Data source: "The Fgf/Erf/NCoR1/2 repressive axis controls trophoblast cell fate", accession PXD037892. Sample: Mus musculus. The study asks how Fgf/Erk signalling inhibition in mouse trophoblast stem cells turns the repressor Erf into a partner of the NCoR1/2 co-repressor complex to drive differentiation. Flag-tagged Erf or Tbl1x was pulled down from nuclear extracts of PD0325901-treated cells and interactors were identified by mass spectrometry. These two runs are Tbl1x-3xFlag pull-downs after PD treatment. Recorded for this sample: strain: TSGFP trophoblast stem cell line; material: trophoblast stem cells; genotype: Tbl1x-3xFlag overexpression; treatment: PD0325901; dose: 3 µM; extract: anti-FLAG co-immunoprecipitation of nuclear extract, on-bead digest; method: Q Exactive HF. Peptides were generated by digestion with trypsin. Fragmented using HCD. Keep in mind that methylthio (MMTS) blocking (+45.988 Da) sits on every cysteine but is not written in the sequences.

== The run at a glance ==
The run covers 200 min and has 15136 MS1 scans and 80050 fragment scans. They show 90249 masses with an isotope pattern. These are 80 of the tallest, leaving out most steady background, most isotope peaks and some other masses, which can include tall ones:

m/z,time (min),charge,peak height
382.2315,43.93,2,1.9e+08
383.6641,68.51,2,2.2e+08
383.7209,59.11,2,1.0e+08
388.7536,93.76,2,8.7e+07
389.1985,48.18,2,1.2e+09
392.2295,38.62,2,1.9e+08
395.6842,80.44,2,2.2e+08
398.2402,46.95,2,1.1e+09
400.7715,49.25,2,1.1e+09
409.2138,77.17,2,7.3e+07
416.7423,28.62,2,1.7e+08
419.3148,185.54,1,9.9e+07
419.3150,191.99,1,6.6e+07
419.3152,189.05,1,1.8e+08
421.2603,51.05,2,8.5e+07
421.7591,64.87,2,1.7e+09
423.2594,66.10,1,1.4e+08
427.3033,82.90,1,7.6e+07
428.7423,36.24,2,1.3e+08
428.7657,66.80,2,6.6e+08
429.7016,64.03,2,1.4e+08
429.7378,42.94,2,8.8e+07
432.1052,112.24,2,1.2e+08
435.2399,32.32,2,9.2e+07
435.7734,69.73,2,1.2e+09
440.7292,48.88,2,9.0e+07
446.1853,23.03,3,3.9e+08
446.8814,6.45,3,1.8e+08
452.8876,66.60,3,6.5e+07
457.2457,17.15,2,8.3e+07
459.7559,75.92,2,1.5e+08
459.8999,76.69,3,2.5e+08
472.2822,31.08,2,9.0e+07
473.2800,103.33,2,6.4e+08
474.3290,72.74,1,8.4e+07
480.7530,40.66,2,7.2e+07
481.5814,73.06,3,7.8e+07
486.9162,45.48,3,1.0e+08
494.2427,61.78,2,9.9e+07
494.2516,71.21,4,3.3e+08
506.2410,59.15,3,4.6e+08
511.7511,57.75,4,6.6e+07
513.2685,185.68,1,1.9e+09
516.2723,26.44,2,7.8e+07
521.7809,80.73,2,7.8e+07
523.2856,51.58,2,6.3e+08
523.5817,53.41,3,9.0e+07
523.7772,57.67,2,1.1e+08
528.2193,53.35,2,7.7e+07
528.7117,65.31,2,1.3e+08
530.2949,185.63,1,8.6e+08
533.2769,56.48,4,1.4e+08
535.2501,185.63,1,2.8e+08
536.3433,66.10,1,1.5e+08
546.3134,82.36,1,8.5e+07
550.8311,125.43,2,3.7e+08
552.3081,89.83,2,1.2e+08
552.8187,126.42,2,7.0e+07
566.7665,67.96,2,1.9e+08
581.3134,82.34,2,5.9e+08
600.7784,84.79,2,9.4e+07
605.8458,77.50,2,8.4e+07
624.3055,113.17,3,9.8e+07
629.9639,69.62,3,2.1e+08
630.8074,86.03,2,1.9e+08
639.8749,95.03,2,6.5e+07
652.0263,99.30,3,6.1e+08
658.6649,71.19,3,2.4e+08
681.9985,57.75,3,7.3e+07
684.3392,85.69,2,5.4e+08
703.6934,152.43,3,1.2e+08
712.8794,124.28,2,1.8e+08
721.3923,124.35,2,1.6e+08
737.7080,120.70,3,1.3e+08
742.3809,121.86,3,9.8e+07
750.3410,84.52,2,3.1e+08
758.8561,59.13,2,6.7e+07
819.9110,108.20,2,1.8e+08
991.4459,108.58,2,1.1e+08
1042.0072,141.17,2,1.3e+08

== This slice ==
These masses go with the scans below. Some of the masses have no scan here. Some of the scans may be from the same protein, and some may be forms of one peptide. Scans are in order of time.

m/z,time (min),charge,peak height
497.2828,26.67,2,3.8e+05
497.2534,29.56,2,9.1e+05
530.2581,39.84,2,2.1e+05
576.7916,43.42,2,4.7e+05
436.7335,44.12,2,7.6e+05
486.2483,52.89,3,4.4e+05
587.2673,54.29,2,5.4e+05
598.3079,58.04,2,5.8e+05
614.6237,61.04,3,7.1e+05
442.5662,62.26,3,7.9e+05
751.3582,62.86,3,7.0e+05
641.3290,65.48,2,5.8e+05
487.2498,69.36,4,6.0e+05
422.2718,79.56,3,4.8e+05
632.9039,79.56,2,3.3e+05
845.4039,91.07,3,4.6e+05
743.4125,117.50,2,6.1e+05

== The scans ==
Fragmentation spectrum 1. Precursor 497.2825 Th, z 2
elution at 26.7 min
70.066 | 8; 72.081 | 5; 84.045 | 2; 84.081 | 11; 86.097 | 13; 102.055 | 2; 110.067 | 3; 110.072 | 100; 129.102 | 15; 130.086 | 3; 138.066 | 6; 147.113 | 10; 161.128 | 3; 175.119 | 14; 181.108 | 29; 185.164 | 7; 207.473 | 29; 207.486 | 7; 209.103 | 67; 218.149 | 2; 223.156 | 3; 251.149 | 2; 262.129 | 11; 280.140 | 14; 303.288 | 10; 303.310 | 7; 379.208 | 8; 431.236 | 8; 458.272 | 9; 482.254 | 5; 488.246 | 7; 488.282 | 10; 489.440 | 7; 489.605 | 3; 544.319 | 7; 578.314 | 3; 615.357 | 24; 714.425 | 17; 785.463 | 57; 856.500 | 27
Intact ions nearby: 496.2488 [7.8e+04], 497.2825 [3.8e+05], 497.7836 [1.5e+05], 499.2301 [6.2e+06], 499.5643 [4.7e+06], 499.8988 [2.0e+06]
Candidates, best first: {"HAAVALGQAR": "99%"}
Source protein: Histone-lysine N-methyltransferase 2B (Kmt2b, O08550)
Explained peaks: 72.081 = imm. V | 84.045 = imm. Q-NH3 | 86.097 = imm. L/I | 110.072 = imm. H | 175.119 = y1 | 181.108 = a2 | 209.103 = b2 | 262.129 = b3-H2O | 280.140 = b3 | 379.208 = b4 | 431.236 = y4 | 488.282 = precursor-H2O^2 | 544.319 = y5 | 615.357 = y6 | 714.425 = y7 | 785.463 = y8 | 856.500 = y9

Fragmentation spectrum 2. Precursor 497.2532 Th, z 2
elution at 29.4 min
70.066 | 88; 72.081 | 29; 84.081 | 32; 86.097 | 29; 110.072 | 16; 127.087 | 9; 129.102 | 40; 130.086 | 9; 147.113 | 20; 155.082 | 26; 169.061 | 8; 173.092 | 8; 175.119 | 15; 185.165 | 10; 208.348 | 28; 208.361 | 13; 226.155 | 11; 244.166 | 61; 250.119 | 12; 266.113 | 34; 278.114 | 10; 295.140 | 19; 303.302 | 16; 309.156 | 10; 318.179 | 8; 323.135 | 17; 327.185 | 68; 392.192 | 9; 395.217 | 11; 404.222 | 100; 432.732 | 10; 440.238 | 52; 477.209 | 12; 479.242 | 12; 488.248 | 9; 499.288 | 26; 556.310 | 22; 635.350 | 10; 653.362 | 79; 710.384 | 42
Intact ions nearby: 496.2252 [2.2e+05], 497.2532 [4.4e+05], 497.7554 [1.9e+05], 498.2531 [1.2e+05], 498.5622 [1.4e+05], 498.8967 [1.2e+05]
Candidates, best first: {"EGPGPGPGTPK": "99%"}
Source protein: Histone-lysine N-methyltransferase 2B (Kmt2b, O08550)
Explained peaks: 70.066 = imm. P | 84.081 = imm. K-NH3 | 127.087 = internal GP-CO | 129.102 = y1-H2O | 130.086 = y1-NH3 | 147.113 = y1 | 155.082 = internal GP | 169.061 = b2-H2O | 226.155 = y2-H2O | 244.166 = y2 | 266.113 = b3-H2O | 309.156 = internal GPGP | 318.179 = y7-H2O^2 | 323.135 = b4-H2O | 327.185 = y7^2 | 395.217 = y9-H2O^2 | 404.222 = y9^2 | 432.732 = y10^2 | 477.209 = b6-H2O | 488.248 = precursor-H2O^2 | 499.288 = y5 | 556.310 = y6 | 635.350 = y7-H2O | 653.362 = y7 | 710.384 = y8

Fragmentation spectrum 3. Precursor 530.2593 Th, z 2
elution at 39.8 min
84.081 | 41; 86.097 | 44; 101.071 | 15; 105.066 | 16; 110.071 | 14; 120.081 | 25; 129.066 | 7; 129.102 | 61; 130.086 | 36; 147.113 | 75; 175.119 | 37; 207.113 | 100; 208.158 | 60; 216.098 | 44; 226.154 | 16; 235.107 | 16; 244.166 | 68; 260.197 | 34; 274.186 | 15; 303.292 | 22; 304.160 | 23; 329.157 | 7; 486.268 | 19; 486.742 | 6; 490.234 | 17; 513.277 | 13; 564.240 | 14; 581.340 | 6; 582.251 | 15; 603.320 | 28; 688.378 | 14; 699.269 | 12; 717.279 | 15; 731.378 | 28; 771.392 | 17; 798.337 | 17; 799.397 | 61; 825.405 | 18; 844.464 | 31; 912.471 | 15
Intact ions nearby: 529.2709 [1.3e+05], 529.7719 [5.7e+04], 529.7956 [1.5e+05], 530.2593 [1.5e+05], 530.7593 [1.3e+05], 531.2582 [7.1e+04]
Candidates, best first: {"SFDEHTVPK": "99%"}
Source protein: Supervillin (Svil, Q8K4L3)
Explained peaks: 84.081 = imm. K-NH3 | 110.071 = imm. H | 120.081 = imm. F | 129.102 = y1-H2O | 130.086 = y1-NH3 | 147.113 = y1 | 207.113 = a2 | 226.154 = y2-H2O | 235.107 = b2 | 244.166 = y2 | 486.742 = y8^2 | 581.340 = y5 | 699.269 = b6-H2O | 717.279 = b6 | 798.337 = b7-H2O | 825.405 = y7

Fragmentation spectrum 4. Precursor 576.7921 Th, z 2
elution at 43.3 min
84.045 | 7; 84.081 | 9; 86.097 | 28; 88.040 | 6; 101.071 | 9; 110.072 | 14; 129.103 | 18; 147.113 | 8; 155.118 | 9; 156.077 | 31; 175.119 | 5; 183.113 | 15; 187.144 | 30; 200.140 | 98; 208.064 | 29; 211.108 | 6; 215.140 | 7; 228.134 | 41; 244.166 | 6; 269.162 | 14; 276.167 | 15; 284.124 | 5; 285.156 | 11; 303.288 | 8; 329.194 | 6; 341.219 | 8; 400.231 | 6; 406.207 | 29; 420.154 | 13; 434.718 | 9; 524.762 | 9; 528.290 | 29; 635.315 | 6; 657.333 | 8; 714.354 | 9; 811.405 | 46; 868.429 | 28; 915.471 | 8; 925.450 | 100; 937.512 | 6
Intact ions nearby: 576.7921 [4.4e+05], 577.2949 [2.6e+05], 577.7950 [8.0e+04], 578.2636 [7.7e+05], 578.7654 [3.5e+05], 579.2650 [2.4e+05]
Candidates, best first: {"NLGGPGEGAAGPR": "99%"}
Source protein: Histone-lysine N-methyltransferase 2B (Kmt2b, O08550)
Explained peaks: 84.045 = imm. E-H2O | 86.097 = imm. L/I | 175.119 = y1 | 200.140 = a2 | 211.108 = b2-NH3 | 228.134 = b2 | 284.124 = internal PGE | 285.156 = b3 | 329.194 = y3 | 400.231 = y4 | 406.207 = y9^2 | 434.718 = y10^2 | 528.290 = y6 | 657.333 = y7 | 714.354 = y8 | 811.405 = y9 | 868.429 = y10 | 925.450 = y11

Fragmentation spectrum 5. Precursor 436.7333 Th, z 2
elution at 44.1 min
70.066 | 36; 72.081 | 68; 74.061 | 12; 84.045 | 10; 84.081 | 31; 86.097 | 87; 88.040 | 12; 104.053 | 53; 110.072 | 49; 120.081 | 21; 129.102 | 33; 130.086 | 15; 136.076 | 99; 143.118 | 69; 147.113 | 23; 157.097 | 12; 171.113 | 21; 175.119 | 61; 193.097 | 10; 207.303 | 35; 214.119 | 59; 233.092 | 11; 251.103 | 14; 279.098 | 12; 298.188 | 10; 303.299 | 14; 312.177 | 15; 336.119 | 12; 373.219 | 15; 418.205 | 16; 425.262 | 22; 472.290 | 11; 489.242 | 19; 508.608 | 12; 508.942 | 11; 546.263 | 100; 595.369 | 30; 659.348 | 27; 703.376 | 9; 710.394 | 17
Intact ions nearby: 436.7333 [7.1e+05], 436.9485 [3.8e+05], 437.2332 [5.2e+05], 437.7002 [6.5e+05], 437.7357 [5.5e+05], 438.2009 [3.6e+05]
Candidates, best first: {"GGVLGAAGDR": "99%"}
Source protein: Histone-lysine N-methyltransferase 2B (Kmt2b, O08550)
Explained peaks: 72.081 = imm. V | 86.097 = imm. L/I | 88.040 = imm. D | 175.119 = y1 | 214.119 = b3 | 418.205 = y4 | 489.242 = y5 | 546.263 = y6 | 659.348 = y7

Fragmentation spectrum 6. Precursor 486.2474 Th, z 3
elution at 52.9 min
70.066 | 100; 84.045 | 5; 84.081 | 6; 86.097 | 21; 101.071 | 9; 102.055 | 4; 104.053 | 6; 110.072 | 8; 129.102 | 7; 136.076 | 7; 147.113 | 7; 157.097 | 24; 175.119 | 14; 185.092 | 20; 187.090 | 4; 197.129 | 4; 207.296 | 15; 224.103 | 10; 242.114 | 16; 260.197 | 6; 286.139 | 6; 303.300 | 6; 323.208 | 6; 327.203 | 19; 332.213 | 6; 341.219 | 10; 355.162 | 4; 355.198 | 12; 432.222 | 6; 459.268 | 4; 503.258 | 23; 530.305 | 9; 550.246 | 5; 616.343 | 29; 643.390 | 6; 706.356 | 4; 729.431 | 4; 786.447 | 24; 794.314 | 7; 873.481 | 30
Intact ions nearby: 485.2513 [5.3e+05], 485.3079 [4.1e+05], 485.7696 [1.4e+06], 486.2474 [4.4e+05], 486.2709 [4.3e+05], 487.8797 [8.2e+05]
Candidates, best first: {"RFMDEDPPKPPK": "65%"}
Source protein: Histone-lysine N-methyltransferase 2B (Kmt2b, O08550), if the peptide is right
Explained peaks: 70.066 = imm. P | 84.045 = imm. E-H2O | 84.081 = imm. K-NH3 | 102.055 = imm. E | 104.053 = imm. M | 129.102 = y1-H2O | 147.113 = y1 | 323.208 = y3-H2O | 332.213 = y6^2 | 341.219 = y3 | 550.246 = b4 | 794.314 = b6

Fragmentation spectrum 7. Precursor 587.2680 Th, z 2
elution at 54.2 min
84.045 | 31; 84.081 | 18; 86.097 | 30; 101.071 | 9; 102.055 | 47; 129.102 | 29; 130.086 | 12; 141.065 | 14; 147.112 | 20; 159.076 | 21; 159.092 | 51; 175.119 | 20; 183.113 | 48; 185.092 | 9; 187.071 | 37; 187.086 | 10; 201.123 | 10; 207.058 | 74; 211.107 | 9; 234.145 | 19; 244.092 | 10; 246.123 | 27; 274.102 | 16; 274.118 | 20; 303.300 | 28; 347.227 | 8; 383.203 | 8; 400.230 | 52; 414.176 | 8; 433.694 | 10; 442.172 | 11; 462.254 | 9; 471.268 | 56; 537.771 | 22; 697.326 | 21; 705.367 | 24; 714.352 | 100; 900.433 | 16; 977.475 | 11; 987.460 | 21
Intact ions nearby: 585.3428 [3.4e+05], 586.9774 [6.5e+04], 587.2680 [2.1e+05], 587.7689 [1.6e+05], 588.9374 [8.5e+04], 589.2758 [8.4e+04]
Candidates, best first: {"GESWQDAPQR": "99%"}
Source protein: Histone-lysine N-methyltransferase 2B (Kmt2b, O08550)
Explained peaks: 84.045 = imm. E-H2O | 101.071 = imm. Q | 102.055 = imm. E | 159.076 = a2 | 159.092 = imm. W | 175.119 = y1 | 187.071 = b2 | 244.092 = internal QD | 246.123 = internal SW-CO | 274.102 = b3 | 274.118 = internal SW | 383.203 = y3-NH3 | 400.230 = y3 | 442.172 = b4-H2O | 471.268 = y4 | 697.326 = y6-NH3 | 714.352 = y6 | 900.433 = y7 | 987.460 = y8

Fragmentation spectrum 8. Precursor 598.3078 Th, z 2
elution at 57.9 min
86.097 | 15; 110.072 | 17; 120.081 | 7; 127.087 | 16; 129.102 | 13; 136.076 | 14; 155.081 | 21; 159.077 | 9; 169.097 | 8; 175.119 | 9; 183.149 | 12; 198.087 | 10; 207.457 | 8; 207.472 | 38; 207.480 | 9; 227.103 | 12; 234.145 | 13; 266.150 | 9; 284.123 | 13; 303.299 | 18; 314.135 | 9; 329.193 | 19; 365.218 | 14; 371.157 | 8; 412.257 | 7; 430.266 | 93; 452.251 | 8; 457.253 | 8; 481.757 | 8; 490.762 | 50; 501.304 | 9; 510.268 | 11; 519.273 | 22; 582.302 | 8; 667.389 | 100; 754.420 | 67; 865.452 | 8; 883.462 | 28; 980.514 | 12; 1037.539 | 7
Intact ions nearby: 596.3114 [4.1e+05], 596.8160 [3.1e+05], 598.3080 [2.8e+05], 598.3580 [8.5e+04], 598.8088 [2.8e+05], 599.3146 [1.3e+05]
Candidates, best first: {"ASGPESPLQGPR": "99%"}
Source protein: Histone-lysine N-methyltransferase 2B (Kmt2b, O08550)
Explained peaks: 86.097 = imm. L/I | 127.087 = internal GP-CO | 155.081 = internal GP | 159.077 = b2 | 175.119 = y1 | 198.087 = b3-H2O | 227.103 = internal PE | 284.123 = internal GPE | 314.135 = internal PES | 329.193 = y3 | 371.157 = internal SGPE | 457.253 = y4 | 481.757 = y9-H2O^2 | 490.762 = y9^2 | 510.268 = y10-H2O^2 | 519.273 = y10^2 | 667.389 = y6 | 754.420 = y7 | 865.452 = y8-H2O | 883.462 = y8 | 980.514 = y9 | 1037.539 = y10

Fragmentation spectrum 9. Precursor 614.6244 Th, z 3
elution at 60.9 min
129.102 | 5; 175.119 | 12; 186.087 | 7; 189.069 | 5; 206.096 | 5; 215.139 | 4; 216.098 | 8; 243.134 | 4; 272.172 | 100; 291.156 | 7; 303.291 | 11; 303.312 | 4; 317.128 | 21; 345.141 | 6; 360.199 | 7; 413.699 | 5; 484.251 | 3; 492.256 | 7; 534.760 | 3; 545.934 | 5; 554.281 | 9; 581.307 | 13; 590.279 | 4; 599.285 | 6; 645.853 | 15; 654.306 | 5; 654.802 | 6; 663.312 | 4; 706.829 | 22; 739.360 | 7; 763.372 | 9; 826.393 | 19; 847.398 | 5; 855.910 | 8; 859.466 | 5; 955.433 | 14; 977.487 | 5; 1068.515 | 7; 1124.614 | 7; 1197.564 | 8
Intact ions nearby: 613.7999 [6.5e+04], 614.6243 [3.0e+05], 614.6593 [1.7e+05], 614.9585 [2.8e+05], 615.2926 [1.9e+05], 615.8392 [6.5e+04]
Candidates, best first: {"MGQLSQELESGQGHGQR": "99%"}
Source protein: Histone-lysine N-methyltransferase 2B (Kmt2b, O08550)
Explained peaks: 175.119 = y1 | 186.087 = internal GQ | 189.069 = b2 | 215.139 = internal EL-CO | 216.098 = internal SQ | 243.134 = internal EL | 317.128 = b3 | 345.141 = internal SQE | 360.199 = y3 | 413.699 = y8^2 | 534.760 = y10^2 | 554.281 = y5 | 590.279 = y11-H2O^2 | 599.285 = y11^2 | 654.306 = y12-H2O^2 | 654.802 = y12-NH3^2 | 663.312 = y12^2 | 706.829 = y13^2 | 739.360 = y7 | 763.372 = y14^2 | 826.393 = y8 | 847.398 = y16-NH3^2 | 855.910 = y16^2 | 955.433 = y9 | 1068.515 = y10 | 1197.564 = y11

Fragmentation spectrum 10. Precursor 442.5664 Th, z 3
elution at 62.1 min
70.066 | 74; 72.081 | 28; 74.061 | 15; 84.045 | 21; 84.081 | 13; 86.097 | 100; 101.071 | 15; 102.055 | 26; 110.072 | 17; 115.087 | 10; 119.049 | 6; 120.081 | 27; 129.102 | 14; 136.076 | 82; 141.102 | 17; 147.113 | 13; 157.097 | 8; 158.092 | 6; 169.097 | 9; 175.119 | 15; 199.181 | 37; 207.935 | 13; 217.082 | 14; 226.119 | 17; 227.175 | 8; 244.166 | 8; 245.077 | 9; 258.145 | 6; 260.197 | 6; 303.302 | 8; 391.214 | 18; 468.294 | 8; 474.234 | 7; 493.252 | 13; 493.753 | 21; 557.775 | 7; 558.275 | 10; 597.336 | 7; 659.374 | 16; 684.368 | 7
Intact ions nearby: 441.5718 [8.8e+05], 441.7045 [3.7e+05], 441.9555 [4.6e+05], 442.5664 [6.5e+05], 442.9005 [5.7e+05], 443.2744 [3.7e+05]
Candidates, best first: {"APQFTPSEAHLK": "99%"}
Source protein: Histone-lysine N-methyltransferase 2B (Kmt2b, O08550)
Explained peaks: 70.066 = imm. P | 74.061 = y1^2 | 84.045 = imm. E-H2O | 84.081 = imm. K-NH3 | 86.097 = imm. L/I | 101.071 = imm. Q | 102.055 = imm. E | 110.072 = imm. H | 120.081 = imm. F | 129.102 = y1-H2O | 141.102 = a2 | 147.113 = y1 | 169.097 = b2 | 217.082 = internal SE | 226.119 = internal PQ | 260.197 = y2 | 391.214 = y7^2 | 468.294 = y4 | 474.234 = internal PQFT | 597.336 = y5 | 684.368 = y6

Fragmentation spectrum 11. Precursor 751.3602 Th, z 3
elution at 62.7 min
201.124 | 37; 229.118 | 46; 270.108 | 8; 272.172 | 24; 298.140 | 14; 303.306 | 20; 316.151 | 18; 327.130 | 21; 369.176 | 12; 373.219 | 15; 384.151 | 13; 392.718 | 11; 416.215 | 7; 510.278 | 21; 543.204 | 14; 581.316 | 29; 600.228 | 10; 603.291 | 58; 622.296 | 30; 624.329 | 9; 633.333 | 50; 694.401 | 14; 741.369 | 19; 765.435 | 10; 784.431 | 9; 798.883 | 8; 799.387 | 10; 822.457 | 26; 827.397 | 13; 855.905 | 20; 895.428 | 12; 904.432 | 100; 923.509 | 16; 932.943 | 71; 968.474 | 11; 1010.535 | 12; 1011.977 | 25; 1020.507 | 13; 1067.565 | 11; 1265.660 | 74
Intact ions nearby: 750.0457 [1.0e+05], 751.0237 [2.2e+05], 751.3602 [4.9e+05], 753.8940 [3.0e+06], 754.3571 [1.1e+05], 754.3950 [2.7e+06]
Candidates, best first: {"VESAGPGGDSEPTGSTGALAHTPR isolated at M+1": "99%"}
Source protein: Histone-lysine N-methyltransferase 2B (Kmt2b, O08550)
Explained peaks: 201.124 = a2 | 229.118 = b2 | 272.172 = y2 | 298.140 = b3-H2O | 316.151 = b3 | 327.130 = internal PGGD | 369.176 = b4-H2O | 373.219 = y3 | 510.278 = y4 | 543.204 = internal PGGDSE | 581.316 = y5 | 624.329 = y13-H2O^2 | 633.333 = y13^2 | 694.401 = y6 | 741.369 = y15^2 | 765.435 = y7 | 798.883 = y16^2 | 799.387 = y16^2 isotope | 822.457 = y8 | 827.397 = y17^2 | 855.905 = y18^2 | 895.428 = y19-H2O^2 | 904.432 = y19^2 | 923.509 = y9 | 932.943 = y20^2 | 1010.535 = y10 | 1011.977 = y22^2 | 1067.565 = y11 | 1265.660 = y13

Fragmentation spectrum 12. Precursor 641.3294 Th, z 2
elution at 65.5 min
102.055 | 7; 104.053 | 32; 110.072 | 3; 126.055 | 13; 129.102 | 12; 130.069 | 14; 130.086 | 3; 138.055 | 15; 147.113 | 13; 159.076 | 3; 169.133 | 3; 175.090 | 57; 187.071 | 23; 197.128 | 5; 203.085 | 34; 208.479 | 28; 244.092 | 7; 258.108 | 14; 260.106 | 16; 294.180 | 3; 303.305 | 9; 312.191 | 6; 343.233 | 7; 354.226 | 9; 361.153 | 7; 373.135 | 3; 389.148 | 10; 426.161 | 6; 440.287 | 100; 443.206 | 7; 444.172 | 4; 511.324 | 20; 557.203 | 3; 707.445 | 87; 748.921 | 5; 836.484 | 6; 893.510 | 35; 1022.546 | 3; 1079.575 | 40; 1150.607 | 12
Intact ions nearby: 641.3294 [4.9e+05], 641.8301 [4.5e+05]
Candidates, best first: {"MAGEGEPVAPPVK": "99%"}
Source protein: Histone-lysine N-methyltransferase 2B (Kmt2b, O08550)
Explained peaks: 102.055 = imm. E | 104.053 = imm. M | 129.102 = y1-H2O | 130.086 = y1-NH3 | 147.113 = y1 | 159.076 = internal GE-CO | 169.133 = internal PV-CO | 175.090 = a2 | 187.071 = internal GE | 197.128 = internal PV | 203.085 = b2 | 244.092 = internal GEG | 258.108 = internal AGE | 260.106 = b3 | 294.180 = internal PPV | 343.233 = y3 | 354.226 = y7^2 | 361.153 = a4 | 373.135 = internal GEGE | 389.148 = b4 | 440.287 = y4 | 511.324 = y5 | 557.203 = b6-H2O | 707.445 = y7 | 836.484 = y8 | 893.510 = y9 | 1022.546 = y10 | 1079.575 = y11 | 1150.607 = y12

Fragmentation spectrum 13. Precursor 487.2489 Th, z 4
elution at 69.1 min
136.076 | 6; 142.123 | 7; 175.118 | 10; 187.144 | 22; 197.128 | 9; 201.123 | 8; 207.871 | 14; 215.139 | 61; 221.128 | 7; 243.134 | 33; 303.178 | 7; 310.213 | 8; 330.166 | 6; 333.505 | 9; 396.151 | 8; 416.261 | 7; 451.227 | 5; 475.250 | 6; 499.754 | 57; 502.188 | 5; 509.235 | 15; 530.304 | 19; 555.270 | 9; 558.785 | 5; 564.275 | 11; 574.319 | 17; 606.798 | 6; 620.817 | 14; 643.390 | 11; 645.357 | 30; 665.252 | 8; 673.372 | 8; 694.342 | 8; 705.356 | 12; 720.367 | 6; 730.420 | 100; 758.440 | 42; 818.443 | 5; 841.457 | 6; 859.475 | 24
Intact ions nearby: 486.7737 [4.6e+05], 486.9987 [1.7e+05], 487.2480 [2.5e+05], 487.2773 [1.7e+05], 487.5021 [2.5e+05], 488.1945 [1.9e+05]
Candidates, best first: {"EHELPVLEPEEQSRPR isolated at M+1": "90%"}
Source protein: Histone-lysine N-methyltransferase 2B (Kmt2b, O08550)
Explained peaks: 175.118 = y1 | 310.213 = internal LPV | 333.505 = y8^3 | 396.151 = b3 | 451.227 = y7^2 | 499.754 = y8^2 | 509.235 = b4 | 555.270 = y9-H2O^2 | 564.275 = y9^2 | 620.817 = y10^2 | 705.356 = b6 | 818.443 = b7

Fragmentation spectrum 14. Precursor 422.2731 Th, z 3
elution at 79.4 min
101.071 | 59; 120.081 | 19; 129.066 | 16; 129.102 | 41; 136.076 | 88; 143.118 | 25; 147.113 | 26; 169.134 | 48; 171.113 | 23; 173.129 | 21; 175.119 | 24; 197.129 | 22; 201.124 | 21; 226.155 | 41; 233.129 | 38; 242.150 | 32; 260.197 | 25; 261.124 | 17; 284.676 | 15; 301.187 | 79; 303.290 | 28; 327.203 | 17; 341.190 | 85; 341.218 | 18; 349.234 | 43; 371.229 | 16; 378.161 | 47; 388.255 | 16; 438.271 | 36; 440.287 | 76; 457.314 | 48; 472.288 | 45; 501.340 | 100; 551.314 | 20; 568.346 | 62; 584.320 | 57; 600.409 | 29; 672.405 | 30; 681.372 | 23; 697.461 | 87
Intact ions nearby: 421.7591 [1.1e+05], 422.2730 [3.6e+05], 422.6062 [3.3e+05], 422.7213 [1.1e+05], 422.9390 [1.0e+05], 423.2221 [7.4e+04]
Candidates, best first: {"KPTLQPVLQLK": "99%"}
Source protein: Histone-lysine N-methyltransferase 2B (Kmt2b, O08550)
Explained peaks: 101.071 = imm. Q | 129.102 = y1-H2O | 147.113 = y1 | 226.155 = b2 | 260.197 = y2 | 284.676 = b5^2 | 327.203 = b3 | 341.218 = internal VLQ | 349.234 = y6^2 | 371.229 = y3-NH3 | 388.255 = y3 | 438.271 = internal LQPV | 440.287 = b4 | 501.340 = y4 | 551.314 = b5-NH3 | 568.346 = b5 | 600.409 = y5 | 697.461 = y6

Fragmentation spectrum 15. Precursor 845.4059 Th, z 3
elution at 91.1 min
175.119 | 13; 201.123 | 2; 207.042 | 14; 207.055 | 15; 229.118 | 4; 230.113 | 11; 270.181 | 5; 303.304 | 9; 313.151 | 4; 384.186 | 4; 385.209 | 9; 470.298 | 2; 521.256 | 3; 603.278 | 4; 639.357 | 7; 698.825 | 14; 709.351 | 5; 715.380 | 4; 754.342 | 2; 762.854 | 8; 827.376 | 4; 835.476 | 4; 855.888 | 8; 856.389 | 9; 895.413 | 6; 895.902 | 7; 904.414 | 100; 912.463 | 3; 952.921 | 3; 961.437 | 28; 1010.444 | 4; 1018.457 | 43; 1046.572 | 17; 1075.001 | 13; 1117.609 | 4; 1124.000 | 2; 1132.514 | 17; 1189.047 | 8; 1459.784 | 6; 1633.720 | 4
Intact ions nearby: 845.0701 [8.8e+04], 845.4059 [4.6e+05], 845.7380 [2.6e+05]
Candidates, best first: {"GVLDLNNPGEQPEEESPGRPQDR isolated at M+1": "99%"}
Source protein: Histone-lysine N-methyltransferase 2B (Kmt2b, O08550)
Explained peaks: 175.119 = y1 | 201.123 = internal LD-CO | 229.118 = internal LD | 270.181 = b3 | 385.209 = b4 | 521.256 = y9^2 | 698.825 = y12^2 | 709.351 = b7-NH3 | 754.342 = y13-NH3^2 | 762.854 = y13^2 | 827.376 = y14^2 | 855.888 = y15^2 | 856.389 = y15^2 isotope | 895.413 = y16-H2O^2 | 895.902 = y16-NH3^2 | 904.414 = y16^2 | 912.463 = y8 | 952.921 = y17-NH3^2 | 961.437 = y17^2 | 1018.457 = y18^2 | 1075.001 = y19^2 | 1124.000 = y20-NH3^2 | 1132.514 = y20^2 | 1189.047 = y21^2

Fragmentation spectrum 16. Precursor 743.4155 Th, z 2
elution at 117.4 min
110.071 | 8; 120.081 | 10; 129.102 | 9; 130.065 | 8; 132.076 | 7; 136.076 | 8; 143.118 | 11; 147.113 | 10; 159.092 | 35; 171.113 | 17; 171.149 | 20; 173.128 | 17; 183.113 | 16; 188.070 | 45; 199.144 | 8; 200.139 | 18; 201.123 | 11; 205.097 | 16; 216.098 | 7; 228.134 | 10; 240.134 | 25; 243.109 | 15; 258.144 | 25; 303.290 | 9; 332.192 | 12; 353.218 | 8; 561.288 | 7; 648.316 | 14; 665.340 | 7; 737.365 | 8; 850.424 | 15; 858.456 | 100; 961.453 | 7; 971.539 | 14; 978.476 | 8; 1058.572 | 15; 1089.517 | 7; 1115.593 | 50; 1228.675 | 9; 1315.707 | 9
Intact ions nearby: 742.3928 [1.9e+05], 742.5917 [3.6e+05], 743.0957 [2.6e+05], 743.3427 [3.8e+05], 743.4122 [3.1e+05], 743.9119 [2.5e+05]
Candidates, best first: {"VASLGSLPLSGVEEK": "90%"}
Source protein: Histone-lysine N-methyltransferase 2B (Kmt2b, O08550)
Explained peaks: 129.102 = y1-H2O | 143.118 = a2 | 147.113 = y1 | 171.113 = b2 | 173.128 = internal SL-CO | 183.113 = internal SL-H2O | 201.123 = internal SL | 240.134 = b3-H2O | 258.144 = b3 | 353.218 = b4-H2O | 561.288 = y5 | 648.316 = y6 | 858.456 = y8 | 971.539 = y9 | 1058.572 = y10 | 1115.593 = y11 | 1228.675 = y12 | 1315.707 = y13

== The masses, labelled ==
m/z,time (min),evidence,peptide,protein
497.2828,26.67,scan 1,HAAVALGQAR,Kmt2b
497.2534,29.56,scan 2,EGPGPGPGTPK,Kmt2b
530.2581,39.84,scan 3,SFDEHTVPK,Svil
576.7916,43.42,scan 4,NLGGPGEGAAGPR,Kmt2b
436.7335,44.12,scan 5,GGVLGAAGDR,Kmt2b
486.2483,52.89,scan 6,RFMDEDPPKPPK (uncertain),"Kmt2b, if the peptide is right"
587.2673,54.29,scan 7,GESWQDAPQR,Kmt2b
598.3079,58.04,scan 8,ASGPESPLQGPR,Kmt2b
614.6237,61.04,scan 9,MGQLSQELESGQGHGQR,Kmt2b
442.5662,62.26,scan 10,APQFTPSEAHLK,Kmt2b
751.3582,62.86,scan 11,VESAGPGGDSEPTGSTGALAHTPR isolated at M+1,Kmt2b
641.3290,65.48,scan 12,MAGEGEPVAPPVK,Kmt2b
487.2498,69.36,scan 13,EHELPVLEPEEQSRPR isolated at M+1,Kmt2b
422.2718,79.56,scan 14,KPTLQPVLQLK,Kmt2b
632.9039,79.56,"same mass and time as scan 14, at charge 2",KPTLQPVLQLK,Kmt2b
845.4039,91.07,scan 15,GVLDLNNPGEQPEEESPGRPQDR isolated at M+1,Kmt2b
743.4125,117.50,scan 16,VASLGSLPLSGVEEK,Kmt2b

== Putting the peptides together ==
- Scans 1, 2, 4, 5, 7, 8, 9, 10, 11, 12, 13, 14, 15 and 16: 14 peptides of Histone-lysine N-methyltransferase 2B (Kmt2b, O08550). These scans cover residues 271-281, 316-342, 656-667, 782-796, 861-872, 879-888, 932-955, 1116-1142, 2089-2098, 2116-2128, 2200-2212 and 2331-2353 of its 2713 residues. Scan 6 may belong here too.